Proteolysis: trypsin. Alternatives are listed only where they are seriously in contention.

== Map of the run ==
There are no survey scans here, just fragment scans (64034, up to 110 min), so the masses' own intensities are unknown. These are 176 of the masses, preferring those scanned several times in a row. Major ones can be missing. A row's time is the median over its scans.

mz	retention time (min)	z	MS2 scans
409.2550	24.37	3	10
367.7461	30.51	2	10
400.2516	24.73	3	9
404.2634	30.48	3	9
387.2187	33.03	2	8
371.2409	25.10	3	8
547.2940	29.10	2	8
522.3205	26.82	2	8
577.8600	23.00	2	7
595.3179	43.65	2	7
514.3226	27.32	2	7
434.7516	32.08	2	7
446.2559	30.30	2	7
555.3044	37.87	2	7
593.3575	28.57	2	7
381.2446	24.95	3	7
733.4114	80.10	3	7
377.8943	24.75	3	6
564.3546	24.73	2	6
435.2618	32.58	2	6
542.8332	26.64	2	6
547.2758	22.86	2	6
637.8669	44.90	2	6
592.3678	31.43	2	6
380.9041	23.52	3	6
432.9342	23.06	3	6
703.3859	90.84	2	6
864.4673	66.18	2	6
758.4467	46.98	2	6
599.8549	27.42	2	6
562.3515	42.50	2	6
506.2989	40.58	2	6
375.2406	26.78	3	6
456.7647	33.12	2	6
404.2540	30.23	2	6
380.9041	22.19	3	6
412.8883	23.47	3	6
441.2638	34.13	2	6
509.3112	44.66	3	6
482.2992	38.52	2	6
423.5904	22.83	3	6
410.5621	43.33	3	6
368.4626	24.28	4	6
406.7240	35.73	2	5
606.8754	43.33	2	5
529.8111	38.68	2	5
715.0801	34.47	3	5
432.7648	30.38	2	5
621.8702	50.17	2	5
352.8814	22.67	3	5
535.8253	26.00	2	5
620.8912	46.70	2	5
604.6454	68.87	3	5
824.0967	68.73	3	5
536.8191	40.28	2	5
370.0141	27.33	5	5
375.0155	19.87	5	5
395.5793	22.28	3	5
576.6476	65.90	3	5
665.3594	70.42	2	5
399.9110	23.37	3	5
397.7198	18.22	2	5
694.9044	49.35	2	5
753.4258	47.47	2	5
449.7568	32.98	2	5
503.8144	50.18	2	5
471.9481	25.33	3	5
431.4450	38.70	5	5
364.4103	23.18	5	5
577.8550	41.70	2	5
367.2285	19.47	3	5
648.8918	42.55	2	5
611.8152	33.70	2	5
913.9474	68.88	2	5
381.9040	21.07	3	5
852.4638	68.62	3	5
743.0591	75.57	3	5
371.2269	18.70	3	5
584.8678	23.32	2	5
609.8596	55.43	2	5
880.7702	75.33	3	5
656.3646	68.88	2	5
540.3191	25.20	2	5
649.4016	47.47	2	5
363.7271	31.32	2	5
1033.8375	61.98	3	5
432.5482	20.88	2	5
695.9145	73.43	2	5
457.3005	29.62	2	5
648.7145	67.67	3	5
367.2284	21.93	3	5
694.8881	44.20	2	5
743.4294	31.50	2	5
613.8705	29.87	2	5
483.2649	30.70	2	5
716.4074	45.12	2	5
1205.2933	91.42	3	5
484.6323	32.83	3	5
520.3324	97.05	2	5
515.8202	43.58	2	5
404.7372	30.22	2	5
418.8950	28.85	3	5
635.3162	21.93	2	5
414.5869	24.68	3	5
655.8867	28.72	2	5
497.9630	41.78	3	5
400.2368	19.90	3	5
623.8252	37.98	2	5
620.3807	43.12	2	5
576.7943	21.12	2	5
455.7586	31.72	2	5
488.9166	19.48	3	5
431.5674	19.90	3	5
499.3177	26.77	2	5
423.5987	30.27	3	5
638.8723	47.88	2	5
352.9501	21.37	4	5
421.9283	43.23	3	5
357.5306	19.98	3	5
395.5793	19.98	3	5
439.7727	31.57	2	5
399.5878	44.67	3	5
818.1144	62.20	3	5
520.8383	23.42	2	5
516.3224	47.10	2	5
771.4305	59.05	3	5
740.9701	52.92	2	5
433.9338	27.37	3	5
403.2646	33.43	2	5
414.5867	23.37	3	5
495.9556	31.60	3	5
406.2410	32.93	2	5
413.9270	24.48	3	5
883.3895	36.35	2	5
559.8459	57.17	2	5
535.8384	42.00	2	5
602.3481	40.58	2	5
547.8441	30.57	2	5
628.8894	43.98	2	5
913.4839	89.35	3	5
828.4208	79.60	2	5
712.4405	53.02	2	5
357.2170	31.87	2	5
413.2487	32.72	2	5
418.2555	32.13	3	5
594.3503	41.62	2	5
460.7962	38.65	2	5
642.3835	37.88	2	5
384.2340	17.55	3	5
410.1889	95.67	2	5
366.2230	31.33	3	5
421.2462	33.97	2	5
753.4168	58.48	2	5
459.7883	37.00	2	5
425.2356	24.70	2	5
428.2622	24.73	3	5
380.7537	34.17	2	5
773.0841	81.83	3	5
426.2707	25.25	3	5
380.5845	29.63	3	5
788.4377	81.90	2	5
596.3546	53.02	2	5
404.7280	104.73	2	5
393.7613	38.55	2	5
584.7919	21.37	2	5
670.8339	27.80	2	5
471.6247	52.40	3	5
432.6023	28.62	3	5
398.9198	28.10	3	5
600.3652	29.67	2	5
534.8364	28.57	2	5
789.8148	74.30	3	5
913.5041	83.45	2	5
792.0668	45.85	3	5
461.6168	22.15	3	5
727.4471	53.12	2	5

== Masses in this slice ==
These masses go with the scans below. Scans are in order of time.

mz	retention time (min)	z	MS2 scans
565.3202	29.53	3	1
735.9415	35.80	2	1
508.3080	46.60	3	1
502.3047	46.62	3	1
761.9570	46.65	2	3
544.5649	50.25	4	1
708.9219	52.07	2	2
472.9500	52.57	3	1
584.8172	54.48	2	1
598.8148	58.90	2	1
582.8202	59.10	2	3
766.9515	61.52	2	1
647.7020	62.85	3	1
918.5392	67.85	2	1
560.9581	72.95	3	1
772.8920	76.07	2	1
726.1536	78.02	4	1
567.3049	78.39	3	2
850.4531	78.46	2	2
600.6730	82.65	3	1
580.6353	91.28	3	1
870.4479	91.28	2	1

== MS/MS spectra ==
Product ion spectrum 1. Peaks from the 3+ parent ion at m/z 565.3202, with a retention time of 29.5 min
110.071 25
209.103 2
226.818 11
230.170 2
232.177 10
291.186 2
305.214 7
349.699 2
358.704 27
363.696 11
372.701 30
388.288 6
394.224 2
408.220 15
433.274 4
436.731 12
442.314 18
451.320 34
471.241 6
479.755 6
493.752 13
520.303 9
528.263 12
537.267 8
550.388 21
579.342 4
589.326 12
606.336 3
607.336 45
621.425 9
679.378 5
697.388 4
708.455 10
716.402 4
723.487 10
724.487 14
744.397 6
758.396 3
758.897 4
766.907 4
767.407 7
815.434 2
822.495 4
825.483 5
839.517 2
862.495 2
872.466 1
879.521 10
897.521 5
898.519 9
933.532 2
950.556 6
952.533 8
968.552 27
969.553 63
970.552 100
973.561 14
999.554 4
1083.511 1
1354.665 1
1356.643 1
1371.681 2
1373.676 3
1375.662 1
Ion assignments:
imm. H: 110.071
internal HA: 209.103
tag ion: 305.214
b5-18^2: 363.696
b5^2: 372.701
b6^2: 408.220
b2: 433.274
b7^2: 436.731
y1: 451.320
b8^2: 493.752
b3: 520.303
b9-18^2: 528.263
b9^2: 537.267
y2: 550.388
a4: 579.342
b4-18: 589.326
b4: 607.336
y3: 621.425
y4: 708.455
a5: 716.402
b5: 744.397
b6: 815.434
y5: 822.495
y6-17: 862.495
y6: 879.521
y7-17: 933.532
y7: 950.556
Ranked matches:
  [TMTpro]-GASSHAGNSAVK[TMTpro] (99%)

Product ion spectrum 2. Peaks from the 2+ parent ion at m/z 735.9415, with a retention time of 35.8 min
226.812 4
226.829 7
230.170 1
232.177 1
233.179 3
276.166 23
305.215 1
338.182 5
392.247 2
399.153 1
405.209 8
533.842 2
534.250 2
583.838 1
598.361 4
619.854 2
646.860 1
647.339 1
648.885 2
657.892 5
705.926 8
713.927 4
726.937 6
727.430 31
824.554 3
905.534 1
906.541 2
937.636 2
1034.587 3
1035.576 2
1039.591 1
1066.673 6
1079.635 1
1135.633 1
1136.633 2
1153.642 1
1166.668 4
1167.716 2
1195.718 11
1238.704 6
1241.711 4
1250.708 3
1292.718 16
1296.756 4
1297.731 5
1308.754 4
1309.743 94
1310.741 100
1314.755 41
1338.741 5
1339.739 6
Ion assignments:
y2: 276.166
tag ion: 305.215
b1: 392.247
y3: 405.209
b4^2: 533.842
y4: 534.250
b5^2: 598.361
y5: 647.339
b6^2: 648.885
prec-18^2: 726.937
prec-17^2: 727.430
b2: 824.554
b3: 937.636
b4: 1066.673
y6: 1079.635
a5: 1167.716
b5: 1195.718
b6: 1296.756
Ranked matches:
  [TMTpro]-SK[TMTpro]IEETR (99%)

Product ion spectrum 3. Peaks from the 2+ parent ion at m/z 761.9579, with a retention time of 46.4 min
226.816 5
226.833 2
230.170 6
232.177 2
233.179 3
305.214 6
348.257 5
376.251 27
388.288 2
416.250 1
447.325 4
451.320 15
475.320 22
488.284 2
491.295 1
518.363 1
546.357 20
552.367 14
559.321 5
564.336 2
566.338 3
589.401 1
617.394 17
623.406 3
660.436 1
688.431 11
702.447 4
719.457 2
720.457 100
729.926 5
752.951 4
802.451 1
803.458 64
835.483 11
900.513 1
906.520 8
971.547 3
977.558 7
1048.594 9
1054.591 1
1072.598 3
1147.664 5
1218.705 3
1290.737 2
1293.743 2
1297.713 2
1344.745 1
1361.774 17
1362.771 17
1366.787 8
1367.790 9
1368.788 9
Ion assignments:
tag ion: 305.214
a1: 348.257
b1: 376.251
a2: 447.325
y1: 451.320
b2: 475.320
a3: 518.363
b3: 546.357
y2: 552.367
a4: 589.401
b4: 617.394
y3: 623.406
a5: 660.436
b5: 688.431
y4-18: 702.447
y4: 720.457
prec-18^2: 752.951
b6: 803.458
y5: 835.483
b7: 900.513
y6: 906.520
b8: 971.547
y7: 977.558
y8: 1048.594
b9-18: 1054.591
b9: 1072.598
y9: 1147.664
Ranked matches:
  [TMTpro]-AVAAADPATK[TMTpro] (99%)

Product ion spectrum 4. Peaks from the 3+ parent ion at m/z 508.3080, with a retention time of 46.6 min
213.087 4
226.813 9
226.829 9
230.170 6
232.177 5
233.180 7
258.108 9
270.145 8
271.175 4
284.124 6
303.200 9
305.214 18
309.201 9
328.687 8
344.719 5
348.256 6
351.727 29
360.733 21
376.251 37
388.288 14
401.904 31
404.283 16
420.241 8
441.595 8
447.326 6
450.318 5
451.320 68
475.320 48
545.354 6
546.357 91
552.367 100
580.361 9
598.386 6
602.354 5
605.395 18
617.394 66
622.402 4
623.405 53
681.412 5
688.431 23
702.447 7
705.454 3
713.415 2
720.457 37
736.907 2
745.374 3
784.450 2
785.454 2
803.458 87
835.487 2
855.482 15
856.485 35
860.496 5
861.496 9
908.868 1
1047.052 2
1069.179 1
Same neutral mass as scan 3, in a different charge state and at about the same time. Recurring here: that scan's b4, b5, b6, y1, y2, y3, y4 and y5.
Ion assignments:
internal DP: 213.087
internal AAD: 258.108
internal PAT: 270.145
internal ADP: 284.124
y3-18^2: 303.200
tag ion: 305.214
a1: 348.256
y4-18^2: 351.727
y4^2: 360.733
b1: 376.251
a2: 447.326
y1: 451.320
b2: 475.320
b3: 546.357
y2: 552.367
y3-18: 605.395
b4: 617.394
y3: 623.405
b5: 688.431
y4-18: 702.447
y4: 720.457
b6-18: 785.454
b6: 803.458
y5: 835.487
Ranked matches:
  [TMTpro]-AVAAADPATK[TMTpro] (99%)

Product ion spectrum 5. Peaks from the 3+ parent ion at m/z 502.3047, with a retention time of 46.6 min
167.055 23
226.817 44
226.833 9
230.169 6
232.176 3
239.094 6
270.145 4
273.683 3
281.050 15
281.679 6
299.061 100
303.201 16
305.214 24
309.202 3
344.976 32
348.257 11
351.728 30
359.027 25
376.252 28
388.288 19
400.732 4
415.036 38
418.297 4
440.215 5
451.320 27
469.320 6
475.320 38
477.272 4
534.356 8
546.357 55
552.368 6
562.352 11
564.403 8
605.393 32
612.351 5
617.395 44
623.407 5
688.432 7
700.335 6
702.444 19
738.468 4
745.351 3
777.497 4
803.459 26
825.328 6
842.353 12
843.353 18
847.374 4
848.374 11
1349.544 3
Ion assignments: no assignments
Ranked matches: no confident match

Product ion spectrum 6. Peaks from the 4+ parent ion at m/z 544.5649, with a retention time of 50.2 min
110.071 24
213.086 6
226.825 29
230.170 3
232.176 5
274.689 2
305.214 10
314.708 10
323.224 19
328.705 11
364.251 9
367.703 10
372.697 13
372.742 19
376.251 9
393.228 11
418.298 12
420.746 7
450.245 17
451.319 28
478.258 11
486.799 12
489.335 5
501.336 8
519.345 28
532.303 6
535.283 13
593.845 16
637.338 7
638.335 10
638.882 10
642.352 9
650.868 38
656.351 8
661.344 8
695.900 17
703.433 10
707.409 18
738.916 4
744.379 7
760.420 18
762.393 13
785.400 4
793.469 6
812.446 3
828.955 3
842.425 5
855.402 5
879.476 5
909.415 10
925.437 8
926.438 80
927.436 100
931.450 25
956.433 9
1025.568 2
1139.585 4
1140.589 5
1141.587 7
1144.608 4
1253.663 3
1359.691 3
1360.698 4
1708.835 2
Ion assignments:
imm. H: 110.071
tag ion: 305.214
b3^2: 328.705
b4^2: 393.228
b1: 418.298
b5^2: 450.245
y1: 451.319
b2-18: 501.336
b2: 519.345
y9^2: 638.882
y10^2: 695.900
y11^2: 760.420
y12^2: 828.955
y13^2: 879.476
Ranked matches:
  [TMTpro]-LTHENADVRLEAAK[TMTpro] (90%)

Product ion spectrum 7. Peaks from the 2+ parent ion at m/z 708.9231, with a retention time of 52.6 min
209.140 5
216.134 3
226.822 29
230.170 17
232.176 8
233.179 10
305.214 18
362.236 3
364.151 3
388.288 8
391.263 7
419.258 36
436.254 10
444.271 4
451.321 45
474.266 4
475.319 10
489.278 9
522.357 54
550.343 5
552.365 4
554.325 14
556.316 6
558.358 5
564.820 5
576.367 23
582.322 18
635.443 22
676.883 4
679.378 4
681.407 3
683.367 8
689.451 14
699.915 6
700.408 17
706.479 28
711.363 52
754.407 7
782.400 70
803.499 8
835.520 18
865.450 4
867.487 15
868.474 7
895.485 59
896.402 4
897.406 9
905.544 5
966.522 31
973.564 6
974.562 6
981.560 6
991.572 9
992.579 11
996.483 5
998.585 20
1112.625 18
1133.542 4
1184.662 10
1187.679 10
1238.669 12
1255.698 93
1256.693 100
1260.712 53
Ion assignments:
tag ion: 305.214
internal YEA: 364.151
a1: 391.263
b1: 419.258
y1: 451.321
y2: 522.357
a2: 554.325
b2: 582.322
y3: 635.443
a3: 683.367
y4-17: 689.451
prec-18^2: 699.915
prec-17^2: 700.408
y4: 706.479
b3: 711.363
a4: 754.407
b4: 782.400
y5: 835.520
a5: 867.487
b5: 895.485
b6: 966.522
y6-17: 981.560
y6: 998.585
Ranked matches:
  [TMTpro]-NYEAIAK[TMTpro] (99%)

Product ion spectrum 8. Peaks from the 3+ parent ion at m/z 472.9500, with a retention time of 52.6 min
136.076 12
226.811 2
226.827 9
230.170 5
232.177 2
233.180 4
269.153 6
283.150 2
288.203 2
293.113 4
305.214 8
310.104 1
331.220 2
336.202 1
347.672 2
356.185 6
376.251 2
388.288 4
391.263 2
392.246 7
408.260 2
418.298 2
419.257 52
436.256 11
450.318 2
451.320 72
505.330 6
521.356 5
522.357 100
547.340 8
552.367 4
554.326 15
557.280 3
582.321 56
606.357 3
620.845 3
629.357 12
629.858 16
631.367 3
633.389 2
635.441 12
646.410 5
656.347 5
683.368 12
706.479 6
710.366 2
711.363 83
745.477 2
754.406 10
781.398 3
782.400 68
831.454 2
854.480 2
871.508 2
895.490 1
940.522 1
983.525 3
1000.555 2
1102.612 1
The same neutral mass as scan 7, at another charge and at about the same time. Shared peaks include that scan's b2, b3, b4, b5, y1, y2, y3 and y4.
Ion assignments:
imm. Y: 136.076
internal YE: 293.113
tag ion: 305.214
a1: 391.263
b1: 419.257
y1: 451.320
y2-17: 505.330
y2: 522.357
a2: 554.326
b2: 582.321
y3: 635.441
a3: 683.368
y4: 706.479
b3: 711.363
a4: 754.406
b4: 782.400
b5: 895.490
Ranked matches:
  [TMTpro]-NYEAIAK[TMTpro] (98%)

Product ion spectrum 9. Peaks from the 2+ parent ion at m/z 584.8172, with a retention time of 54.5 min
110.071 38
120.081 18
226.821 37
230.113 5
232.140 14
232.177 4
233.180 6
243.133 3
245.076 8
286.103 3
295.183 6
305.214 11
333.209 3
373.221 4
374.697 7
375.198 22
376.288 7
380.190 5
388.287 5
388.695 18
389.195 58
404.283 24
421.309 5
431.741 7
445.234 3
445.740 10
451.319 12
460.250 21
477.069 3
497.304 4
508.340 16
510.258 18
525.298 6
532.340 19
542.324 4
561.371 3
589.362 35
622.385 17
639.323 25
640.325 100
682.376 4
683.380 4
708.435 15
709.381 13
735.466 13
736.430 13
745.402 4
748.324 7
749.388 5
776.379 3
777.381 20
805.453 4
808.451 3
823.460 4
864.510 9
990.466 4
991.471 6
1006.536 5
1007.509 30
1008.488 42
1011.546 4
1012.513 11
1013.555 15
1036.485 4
Ion assignments:
y2: 232.140
tag ion: 305.214
a1: 376.288
b1: 404.283
y4: 460.250
b3: 709.381
y6-17: 748.324
b4: 808.451
Ranked matches:
  [TMTpro]-VW[Trp->Kynurenin]DVEGR (40%)
  other (60%)

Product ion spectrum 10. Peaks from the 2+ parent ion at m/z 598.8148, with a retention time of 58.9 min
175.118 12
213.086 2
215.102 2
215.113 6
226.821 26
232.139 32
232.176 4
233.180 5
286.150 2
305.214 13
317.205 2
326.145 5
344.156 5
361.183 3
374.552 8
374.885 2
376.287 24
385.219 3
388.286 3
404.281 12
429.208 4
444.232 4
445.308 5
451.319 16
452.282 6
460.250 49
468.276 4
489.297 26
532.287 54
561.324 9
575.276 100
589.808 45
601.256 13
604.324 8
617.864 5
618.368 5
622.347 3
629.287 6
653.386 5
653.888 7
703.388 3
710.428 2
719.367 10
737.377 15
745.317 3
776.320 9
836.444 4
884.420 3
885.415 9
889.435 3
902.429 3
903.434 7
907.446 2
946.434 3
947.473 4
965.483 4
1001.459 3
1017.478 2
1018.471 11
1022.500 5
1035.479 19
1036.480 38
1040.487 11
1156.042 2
Ion assignments:
y1: 175.118
internal DV: 215.102
y2-17: 215.113
y2: 232.139
tag ion: 305.214
y3-17: 344.156
y3: 361.183
a1: 376.287
b1: 404.281
y4: 460.250
y5: 575.276
prec-18^2: 589.808
b2: 622.347
b3-18: 719.367
b3: 737.377
y6-17: 776.320
b4: 836.444
b5-18: 947.473
b5: 965.483
b6: 1022.500
Ranked matches:
  [TMTpro]-VW[Dioxidation]DVEGR (90%)

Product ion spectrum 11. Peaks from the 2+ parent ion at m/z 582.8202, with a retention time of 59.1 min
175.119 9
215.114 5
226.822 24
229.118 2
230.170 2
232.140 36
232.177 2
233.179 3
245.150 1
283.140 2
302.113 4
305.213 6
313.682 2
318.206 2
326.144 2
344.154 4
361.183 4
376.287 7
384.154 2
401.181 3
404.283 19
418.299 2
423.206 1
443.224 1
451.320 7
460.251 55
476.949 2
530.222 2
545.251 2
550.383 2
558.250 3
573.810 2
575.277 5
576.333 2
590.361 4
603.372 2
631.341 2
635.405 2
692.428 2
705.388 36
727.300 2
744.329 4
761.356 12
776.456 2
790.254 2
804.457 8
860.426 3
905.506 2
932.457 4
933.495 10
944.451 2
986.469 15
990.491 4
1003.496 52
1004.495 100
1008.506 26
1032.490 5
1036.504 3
Compared with scan 10, the neutral mass is about 31.99 Da lighter. Recurring here: scan 10's b1, y1, y2, y3, y4 and y5. Shifted by that mass: that scan's b2 to 590.361, b3 to 705.388, b4 to 804.457, b5 to 933.495.
Ion assignments:
y1: 175.119
y2-17: 215.114
internal VE: 229.118
y2: 232.140
internal WD: 302.113
tag ion: 305.213
y3-17: 344.154
y3: 361.183
a1: 376.287
internal WDV: 401.181
b1: 404.283
y4-17: 443.224
y4: 460.251
internal WDVE: 530.222
y5-17: 558.250
prec-18^2: 573.810
y5: 575.277
b2: 590.361
b3: 705.388
y6-17: 744.329
y6: 761.356
a4: 776.456
b4: 804.457
a5: 905.506
b5: 933.495
Ranked matches:
  [TMTpro]-VWDVEGR (99%)

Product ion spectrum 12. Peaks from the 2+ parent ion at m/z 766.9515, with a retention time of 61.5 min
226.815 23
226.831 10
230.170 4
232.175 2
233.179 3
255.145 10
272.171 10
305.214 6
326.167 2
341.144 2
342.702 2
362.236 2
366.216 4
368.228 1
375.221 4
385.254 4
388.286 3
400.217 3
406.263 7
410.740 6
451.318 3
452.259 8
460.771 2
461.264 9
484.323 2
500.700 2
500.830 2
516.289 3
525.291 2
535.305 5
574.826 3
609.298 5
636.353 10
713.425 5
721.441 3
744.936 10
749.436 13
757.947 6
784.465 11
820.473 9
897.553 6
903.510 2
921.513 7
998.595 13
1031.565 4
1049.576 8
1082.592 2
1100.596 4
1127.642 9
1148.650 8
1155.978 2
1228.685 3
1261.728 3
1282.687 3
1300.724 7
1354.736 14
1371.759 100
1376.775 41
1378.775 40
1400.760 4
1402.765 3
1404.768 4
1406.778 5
Ion assignments:
y2-17: 255.145
y2: 272.171
tag ion: 305.214
y3-17: 368.228
y3: 385.254
internal ATQV: 400.217
b1: 406.263
y4: 484.323
b2: 535.305
b3: 636.353
y6: 713.425
a4: 721.441
b4: 749.436
prec-18^2: 757.947
y7: 784.465
b5: 820.473
y8: 897.553
b6-18: 903.510
b6: 921.513
y9: 998.595
b7-18: 1031.565
b7: 1049.576
y10: 1127.642
b8: 1148.650
b9: 1261.728
Ranked matches:
  [TMTpro]-TETIATQVIPR (99%)

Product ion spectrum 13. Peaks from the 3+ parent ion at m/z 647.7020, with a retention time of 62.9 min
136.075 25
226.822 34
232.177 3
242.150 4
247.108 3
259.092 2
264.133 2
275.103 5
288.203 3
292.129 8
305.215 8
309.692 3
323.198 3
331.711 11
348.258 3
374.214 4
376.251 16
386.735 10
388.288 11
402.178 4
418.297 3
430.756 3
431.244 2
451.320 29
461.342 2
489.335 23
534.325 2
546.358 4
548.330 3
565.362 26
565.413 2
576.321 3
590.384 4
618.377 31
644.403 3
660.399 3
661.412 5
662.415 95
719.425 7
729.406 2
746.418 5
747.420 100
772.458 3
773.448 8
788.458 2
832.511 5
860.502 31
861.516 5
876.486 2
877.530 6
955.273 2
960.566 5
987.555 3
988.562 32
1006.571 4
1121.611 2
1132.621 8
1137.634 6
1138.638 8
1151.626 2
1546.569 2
Ion assignments:
imm. Y: 136.075
internal LQ: 242.150
internal EE: 259.092
internal QY-28: 264.133
internal QY: 292.129
tag ion: 305.215
y3-17^2: 323.198
y3^2: 331.711
a1: 348.258
b1: 376.251
y1: 451.320
a2: 461.342
b2: 489.335
y2-17: 548.330
y2: 565.362
a3: 590.384
b3: 618.377
y3-18: 644.403
y3: 662.415
a4: 719.425
b4-18: 729.406
b4: 747.420
y4-18: 772.458
y4-17: 773.448
a5: 832.511
b5: 860.502
a6: 960.566
b6: 988.562
b7: 1151.626
Ranked matches:
  [TMTpro]-AIEELQYQPNK[TMTpro] (99%)

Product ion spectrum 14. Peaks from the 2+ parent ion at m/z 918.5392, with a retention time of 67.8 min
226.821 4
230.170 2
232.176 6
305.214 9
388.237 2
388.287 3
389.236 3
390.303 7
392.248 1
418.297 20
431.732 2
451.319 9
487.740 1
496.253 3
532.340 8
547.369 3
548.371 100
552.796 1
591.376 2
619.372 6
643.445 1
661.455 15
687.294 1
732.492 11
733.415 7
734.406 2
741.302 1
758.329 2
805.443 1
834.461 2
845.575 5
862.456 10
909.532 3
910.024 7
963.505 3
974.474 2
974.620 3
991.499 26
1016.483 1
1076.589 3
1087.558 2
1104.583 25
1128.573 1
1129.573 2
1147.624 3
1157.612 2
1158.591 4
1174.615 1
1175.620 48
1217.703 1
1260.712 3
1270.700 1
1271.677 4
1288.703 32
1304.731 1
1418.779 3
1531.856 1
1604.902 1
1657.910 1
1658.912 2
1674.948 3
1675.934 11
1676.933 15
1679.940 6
Ion assignments:
tag ion: 305.214
a1: 390.303
b1: 418.297
y1: 451.319
b2: 532.340
y2: 548.371
a3: 591.376
b3: 619.372
y3-18: 643.445
y3: 661.455
y4: 732.492
b4: 733.415
a5: 834.461
y5: 845.575
b5: 862.456
prec-18^2: 909.532
prec-17^2: 910.024
a6: 963.505
b6-17: 974.474
y6: 974.620
b6: 991.499
a7: 1076.589
b7-17: 1087.558
b7: 1104.583
a8: 1147.624
b8-18: 1157.612
b8-17: 1158.591
b8: 1175.620
y8: 1217.703
a9: 1260.712
b9-18: 1270.700
b9-17: 1271.677
b9: 1288.703
y9: 1304.731
y10: 1418.779
Ranked matches:
  [TMTpro]-INSNEELALPK[TMTpro] (99%)

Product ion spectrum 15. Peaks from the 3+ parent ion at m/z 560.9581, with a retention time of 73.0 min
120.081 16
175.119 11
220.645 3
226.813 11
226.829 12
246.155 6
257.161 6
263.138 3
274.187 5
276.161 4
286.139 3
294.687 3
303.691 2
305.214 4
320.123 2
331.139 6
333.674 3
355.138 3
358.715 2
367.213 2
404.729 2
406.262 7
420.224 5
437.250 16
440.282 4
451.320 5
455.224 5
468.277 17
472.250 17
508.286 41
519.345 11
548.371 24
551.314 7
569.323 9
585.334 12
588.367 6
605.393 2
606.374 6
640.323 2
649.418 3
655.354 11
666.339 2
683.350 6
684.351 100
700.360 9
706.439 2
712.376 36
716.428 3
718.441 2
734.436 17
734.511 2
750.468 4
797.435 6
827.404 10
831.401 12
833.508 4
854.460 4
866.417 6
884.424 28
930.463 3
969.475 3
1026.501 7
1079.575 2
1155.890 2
Ion assignments:
imm. F: 120.081
y1: 175.119
y2-17: 257.161
internal YV: 263.138
y2: 274.187
internal DLG: 286.139
tag ion: 305.214
internal DGF: 320.123
y3-17: 420.224
y3: 437.250
a1: 440.282
b1: 468.277
y4: 508.286
b2-18: 551.314
b2: 569.323
y5: 655.354
b3-18: 666.339
b3: 684.351
y6: 712.376
b4: 797.435
y7: 827.404
b5: 854.460
y8-18: 866.417
y8: 884.424
b6: 969.475
b7: 1026.501
Ranked matches:
  [TMTpro]-YTDLGDGFAYVR (99%)

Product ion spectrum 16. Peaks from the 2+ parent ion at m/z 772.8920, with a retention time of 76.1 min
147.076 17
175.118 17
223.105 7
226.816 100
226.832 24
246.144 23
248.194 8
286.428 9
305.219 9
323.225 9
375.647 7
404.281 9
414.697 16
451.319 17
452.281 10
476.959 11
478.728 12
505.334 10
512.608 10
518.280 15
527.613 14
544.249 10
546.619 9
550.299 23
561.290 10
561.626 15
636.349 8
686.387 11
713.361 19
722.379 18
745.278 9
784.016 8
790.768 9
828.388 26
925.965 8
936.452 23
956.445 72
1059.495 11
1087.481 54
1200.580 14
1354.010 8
Ion assignments:
y1: 147.076
y2: 246.144
b2: 550.299
b3: 713.361
b4: 828.388
b5: 956.445
a6: 1059.495
b6: 1087.481
b7: 1200.580
Ranked matches:
  [TMTpro]-MNYDQMIVVQ (99%)

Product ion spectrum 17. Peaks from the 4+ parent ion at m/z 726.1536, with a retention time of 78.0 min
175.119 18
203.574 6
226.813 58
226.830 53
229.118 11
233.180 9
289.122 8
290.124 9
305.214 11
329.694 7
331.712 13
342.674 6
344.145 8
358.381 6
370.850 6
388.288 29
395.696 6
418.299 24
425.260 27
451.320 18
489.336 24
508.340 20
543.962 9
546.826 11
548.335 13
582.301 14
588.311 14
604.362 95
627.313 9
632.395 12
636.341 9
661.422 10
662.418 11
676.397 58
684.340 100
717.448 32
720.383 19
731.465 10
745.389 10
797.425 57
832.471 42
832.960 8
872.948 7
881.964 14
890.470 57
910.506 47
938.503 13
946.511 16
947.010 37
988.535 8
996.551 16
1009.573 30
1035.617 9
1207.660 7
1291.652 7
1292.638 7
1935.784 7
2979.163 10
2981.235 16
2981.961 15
Ion assignments:
y1: 175.119
internal DL: 229.118
tag ion: 305.214
y6^2: 342.674
internal DLD: 344.145
b1: 418.299
y3: 425.260
b2: 489.336
internal DK[TMTpro]: 548.335
b3: 604.362
y5: 627.313
internal K[TMTpro]DI: 661.422
y6: 684.340
b4: 717.448
internal GDK[TMTpro]D: 720.383
y7: 797.425
b5: 832.471
b10^2: 832.960
b11-17^2: 881.964
b11^2: 890.470
y8: 910.506
b12-17^2: 938.503
b6: 946.511
b12^2: 947.010
b13^2: 996.551
y9: 1009.573
Ranked matches:
  [TMTpro]-IADLDNNGDK[TMTpro]DIVLLGSDLHR (99%)

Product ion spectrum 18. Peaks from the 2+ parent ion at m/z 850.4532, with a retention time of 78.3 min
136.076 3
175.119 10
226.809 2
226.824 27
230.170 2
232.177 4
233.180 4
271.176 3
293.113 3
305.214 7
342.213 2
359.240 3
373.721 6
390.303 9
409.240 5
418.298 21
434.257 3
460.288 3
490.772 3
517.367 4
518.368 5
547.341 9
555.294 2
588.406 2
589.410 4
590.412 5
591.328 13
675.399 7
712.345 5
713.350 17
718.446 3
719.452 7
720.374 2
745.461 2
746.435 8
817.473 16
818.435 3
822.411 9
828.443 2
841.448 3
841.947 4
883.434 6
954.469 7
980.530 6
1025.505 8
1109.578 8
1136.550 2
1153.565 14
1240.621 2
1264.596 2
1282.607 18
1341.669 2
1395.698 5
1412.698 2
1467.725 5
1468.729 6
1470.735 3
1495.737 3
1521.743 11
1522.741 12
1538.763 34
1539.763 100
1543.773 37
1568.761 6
Ion assignments:
imm. Y: 136.076
y1: 175.119
y2-17: 271.176
tag ion: 305.214
y3-17: 342.213
y3: 359.240
a1: 390.303
b1: 418.298
y4: 460.288
b2: 547.341
y5: 591.328
b3: 675.399
a4: 718.446
y6: 720.374
b4: 746.435
b5: 817.473
prec-18^2: 841.448
prec-17^2: 841.947
y7: 883.434
y8: 954.469
b6: 980.530
y9: 1025.505
b7: 1109.578
y10: 1153.565
b8: 1240.621
y11-18: 1264.596
y11: 1282.607
b9: 1341.669
b10: 1412.698
Ranked matches:
  [TMTpro]-LEQAAYEMTALR (99%)

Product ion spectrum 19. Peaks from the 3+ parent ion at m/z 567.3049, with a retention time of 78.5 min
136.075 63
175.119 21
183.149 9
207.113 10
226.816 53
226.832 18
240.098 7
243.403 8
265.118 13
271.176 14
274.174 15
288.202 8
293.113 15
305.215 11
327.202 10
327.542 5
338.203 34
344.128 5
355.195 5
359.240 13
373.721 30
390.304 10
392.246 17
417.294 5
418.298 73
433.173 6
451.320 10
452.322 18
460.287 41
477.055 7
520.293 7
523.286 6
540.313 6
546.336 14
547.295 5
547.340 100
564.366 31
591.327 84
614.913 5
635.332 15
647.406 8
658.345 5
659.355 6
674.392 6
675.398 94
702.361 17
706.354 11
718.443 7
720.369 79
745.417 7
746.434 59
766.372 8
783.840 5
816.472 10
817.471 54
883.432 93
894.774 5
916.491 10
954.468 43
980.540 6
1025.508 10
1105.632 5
The same neutral mass as scan 18, at another charge and at about the same time. The peaks in common include that scan's y1, y3, y4, y5, y6, y7, y8 and y9.
Ion assignments:
imm. Y: 136.075
y1: 175.119
internal YE-28: 265.118
y2-17: 271.176
y2: 288.202
internal YE: 293.113
tag ion: 305.215
y3: 359.240
a1: 390.304
b1: 418.298
internal EMTA: 433.173
y4: 460.287
b2: 547.340
y5: 591.327
a3: 647.406
b3: 675.398
y6-18: 702.361
a4: 718.443
y6: 720.369
b4: 746.434
b5: 817.471
y7: 883.432
y8: 954.468
b6: 980.540
y9: 1025.508
Ranked matches:
  [TMTpro]-LEQAAYEMTALR (99%)

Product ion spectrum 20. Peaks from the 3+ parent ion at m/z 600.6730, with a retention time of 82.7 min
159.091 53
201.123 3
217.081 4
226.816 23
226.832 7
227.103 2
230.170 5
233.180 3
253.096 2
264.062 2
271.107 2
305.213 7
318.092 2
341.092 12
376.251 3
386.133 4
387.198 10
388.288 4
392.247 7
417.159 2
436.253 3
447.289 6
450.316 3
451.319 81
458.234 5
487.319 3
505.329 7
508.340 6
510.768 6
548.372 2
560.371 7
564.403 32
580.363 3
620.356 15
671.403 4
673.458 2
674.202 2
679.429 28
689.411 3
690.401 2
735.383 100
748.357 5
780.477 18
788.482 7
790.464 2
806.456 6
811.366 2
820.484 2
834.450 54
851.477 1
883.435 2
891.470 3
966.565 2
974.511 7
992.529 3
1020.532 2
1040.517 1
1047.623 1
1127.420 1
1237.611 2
Ion assignments:
imm. W: 159.091
internal TD: 217.081
tag ion: 305.213
b1: 392.247
y1: 451.319
b2-18: 487.319
b2: 505.329
y2: 564.403
b3: 620.356
y3: 679.429
b4: 735.383
y4: 780.477
a5: 806.456
b5: 834.450
y5: 966.565
a6: 992.529
b6: 1020.532
Ranked matches:
  [TMTpro]-SLDDVWTDIK[TMTpro] (99%)

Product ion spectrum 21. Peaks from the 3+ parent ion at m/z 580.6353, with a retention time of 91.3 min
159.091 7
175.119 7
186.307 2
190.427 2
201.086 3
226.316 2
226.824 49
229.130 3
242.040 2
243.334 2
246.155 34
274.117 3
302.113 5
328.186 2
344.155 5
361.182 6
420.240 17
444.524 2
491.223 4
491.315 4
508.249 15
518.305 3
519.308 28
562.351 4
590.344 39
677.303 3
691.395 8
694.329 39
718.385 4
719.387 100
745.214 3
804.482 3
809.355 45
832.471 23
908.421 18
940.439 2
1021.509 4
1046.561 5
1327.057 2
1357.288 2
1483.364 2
Ion assignments:
imm. W: 159.091
y1: 175.119
internal AE: 201.086
y2-17: 229.130
y2: 246.155
internal DW-28: 274.117
internal DW: 302.113
internal LVD: 328.186
y3-17: 344.155
y3: 361.182
b1: 420.240
y4-17: 491.223
a2: 491.315
y4: 508.249
b2: 519.308
a3: 562.351
b3: 590.344
y5-17: 677.303
a4: 691.395
y5: 694.329
b4: 719.387
y6: 809.355
b5: 832.471
y7: 908.421
y8: 1021.509
b7: 1046.561
Ranked matches:
  [TMTpro]-DVAELVDWFDAR (99%)

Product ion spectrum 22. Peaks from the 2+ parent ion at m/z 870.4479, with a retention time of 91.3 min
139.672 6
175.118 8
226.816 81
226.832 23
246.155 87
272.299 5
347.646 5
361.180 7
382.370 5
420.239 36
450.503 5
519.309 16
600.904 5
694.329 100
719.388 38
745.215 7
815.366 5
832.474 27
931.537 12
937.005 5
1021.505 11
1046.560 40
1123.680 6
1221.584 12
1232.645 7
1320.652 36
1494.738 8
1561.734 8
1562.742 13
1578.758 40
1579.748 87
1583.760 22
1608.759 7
The same neutral mass as scan 21, in a different charge state and at about the same time. Recurring here: that scan's b4, b5, b7, y1, y2, y3, y5 and y8.
Ion assignments:
y1: 175.118
y2: 246.155
y3: 361.180
b1: 420.239
b2: 519.309
y5: 694.329
b4: 719.388
b5: 832.474
b6: 931.537
y8: 1021.505
b7: 1046.560
y10: 1221.584
b8: 1232.645
y11: 1320.652
b10: 1494.738
Ranked matches:
  [TMTpro]-DVAELVDWFDAR (99%)

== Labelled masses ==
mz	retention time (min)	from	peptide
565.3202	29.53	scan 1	[TMTpro]-GASSHAGNSAVK[TMTpro]
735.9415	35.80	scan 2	[TMTpro]-SK[TMTpro]IEETR
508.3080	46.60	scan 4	[TMTpro]-AVAAADPATK[TMTpro]
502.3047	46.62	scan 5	unknown
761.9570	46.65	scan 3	[TMTpro]-AVAAADPATK[TMTpro]
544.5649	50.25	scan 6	[TMTpro]-LTHENADVRLEAAK[TMTpro]
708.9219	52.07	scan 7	[TMTpro]-NYEAIAK[TMTpro]
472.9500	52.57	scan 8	[TMTpro]-NYEAIAK[TMTpro]
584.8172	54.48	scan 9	[TMTpro]-VW[Trp->Kynurenin]DVEGR (only a guess)
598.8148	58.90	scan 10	[TMTpro]-VW[Dioxidation]DVEGR
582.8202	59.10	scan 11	[TMTpro]-VWDVEGR
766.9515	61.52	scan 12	[TMTpro]-TETIATQVIPR
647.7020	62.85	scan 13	[TMTpro]-AIEELQYQPNK[TMTpro]
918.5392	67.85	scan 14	[TMTpro]-INSNEELALPK[TMTpro]
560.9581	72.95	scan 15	[TMTpro]-YTDLGDGFAYVR
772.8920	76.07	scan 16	[TMTpro]-MNYDQMIVVQ
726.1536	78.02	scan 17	[TMTpro]-IADLDNNGDK[TMTpro]DIVLLGSDLHR
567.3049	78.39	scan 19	[TMTpro]-LEQAAYEMTALR
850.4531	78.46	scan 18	[TMTpro]-LEQAAYEMTALR
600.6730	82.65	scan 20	[TMTpro]-SLDDVWTDIK[TMTpro]
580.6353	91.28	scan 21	[TMTpro]-DVAELVDWFDAR
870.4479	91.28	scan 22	[TMTpro]-DVAELVDWFDAR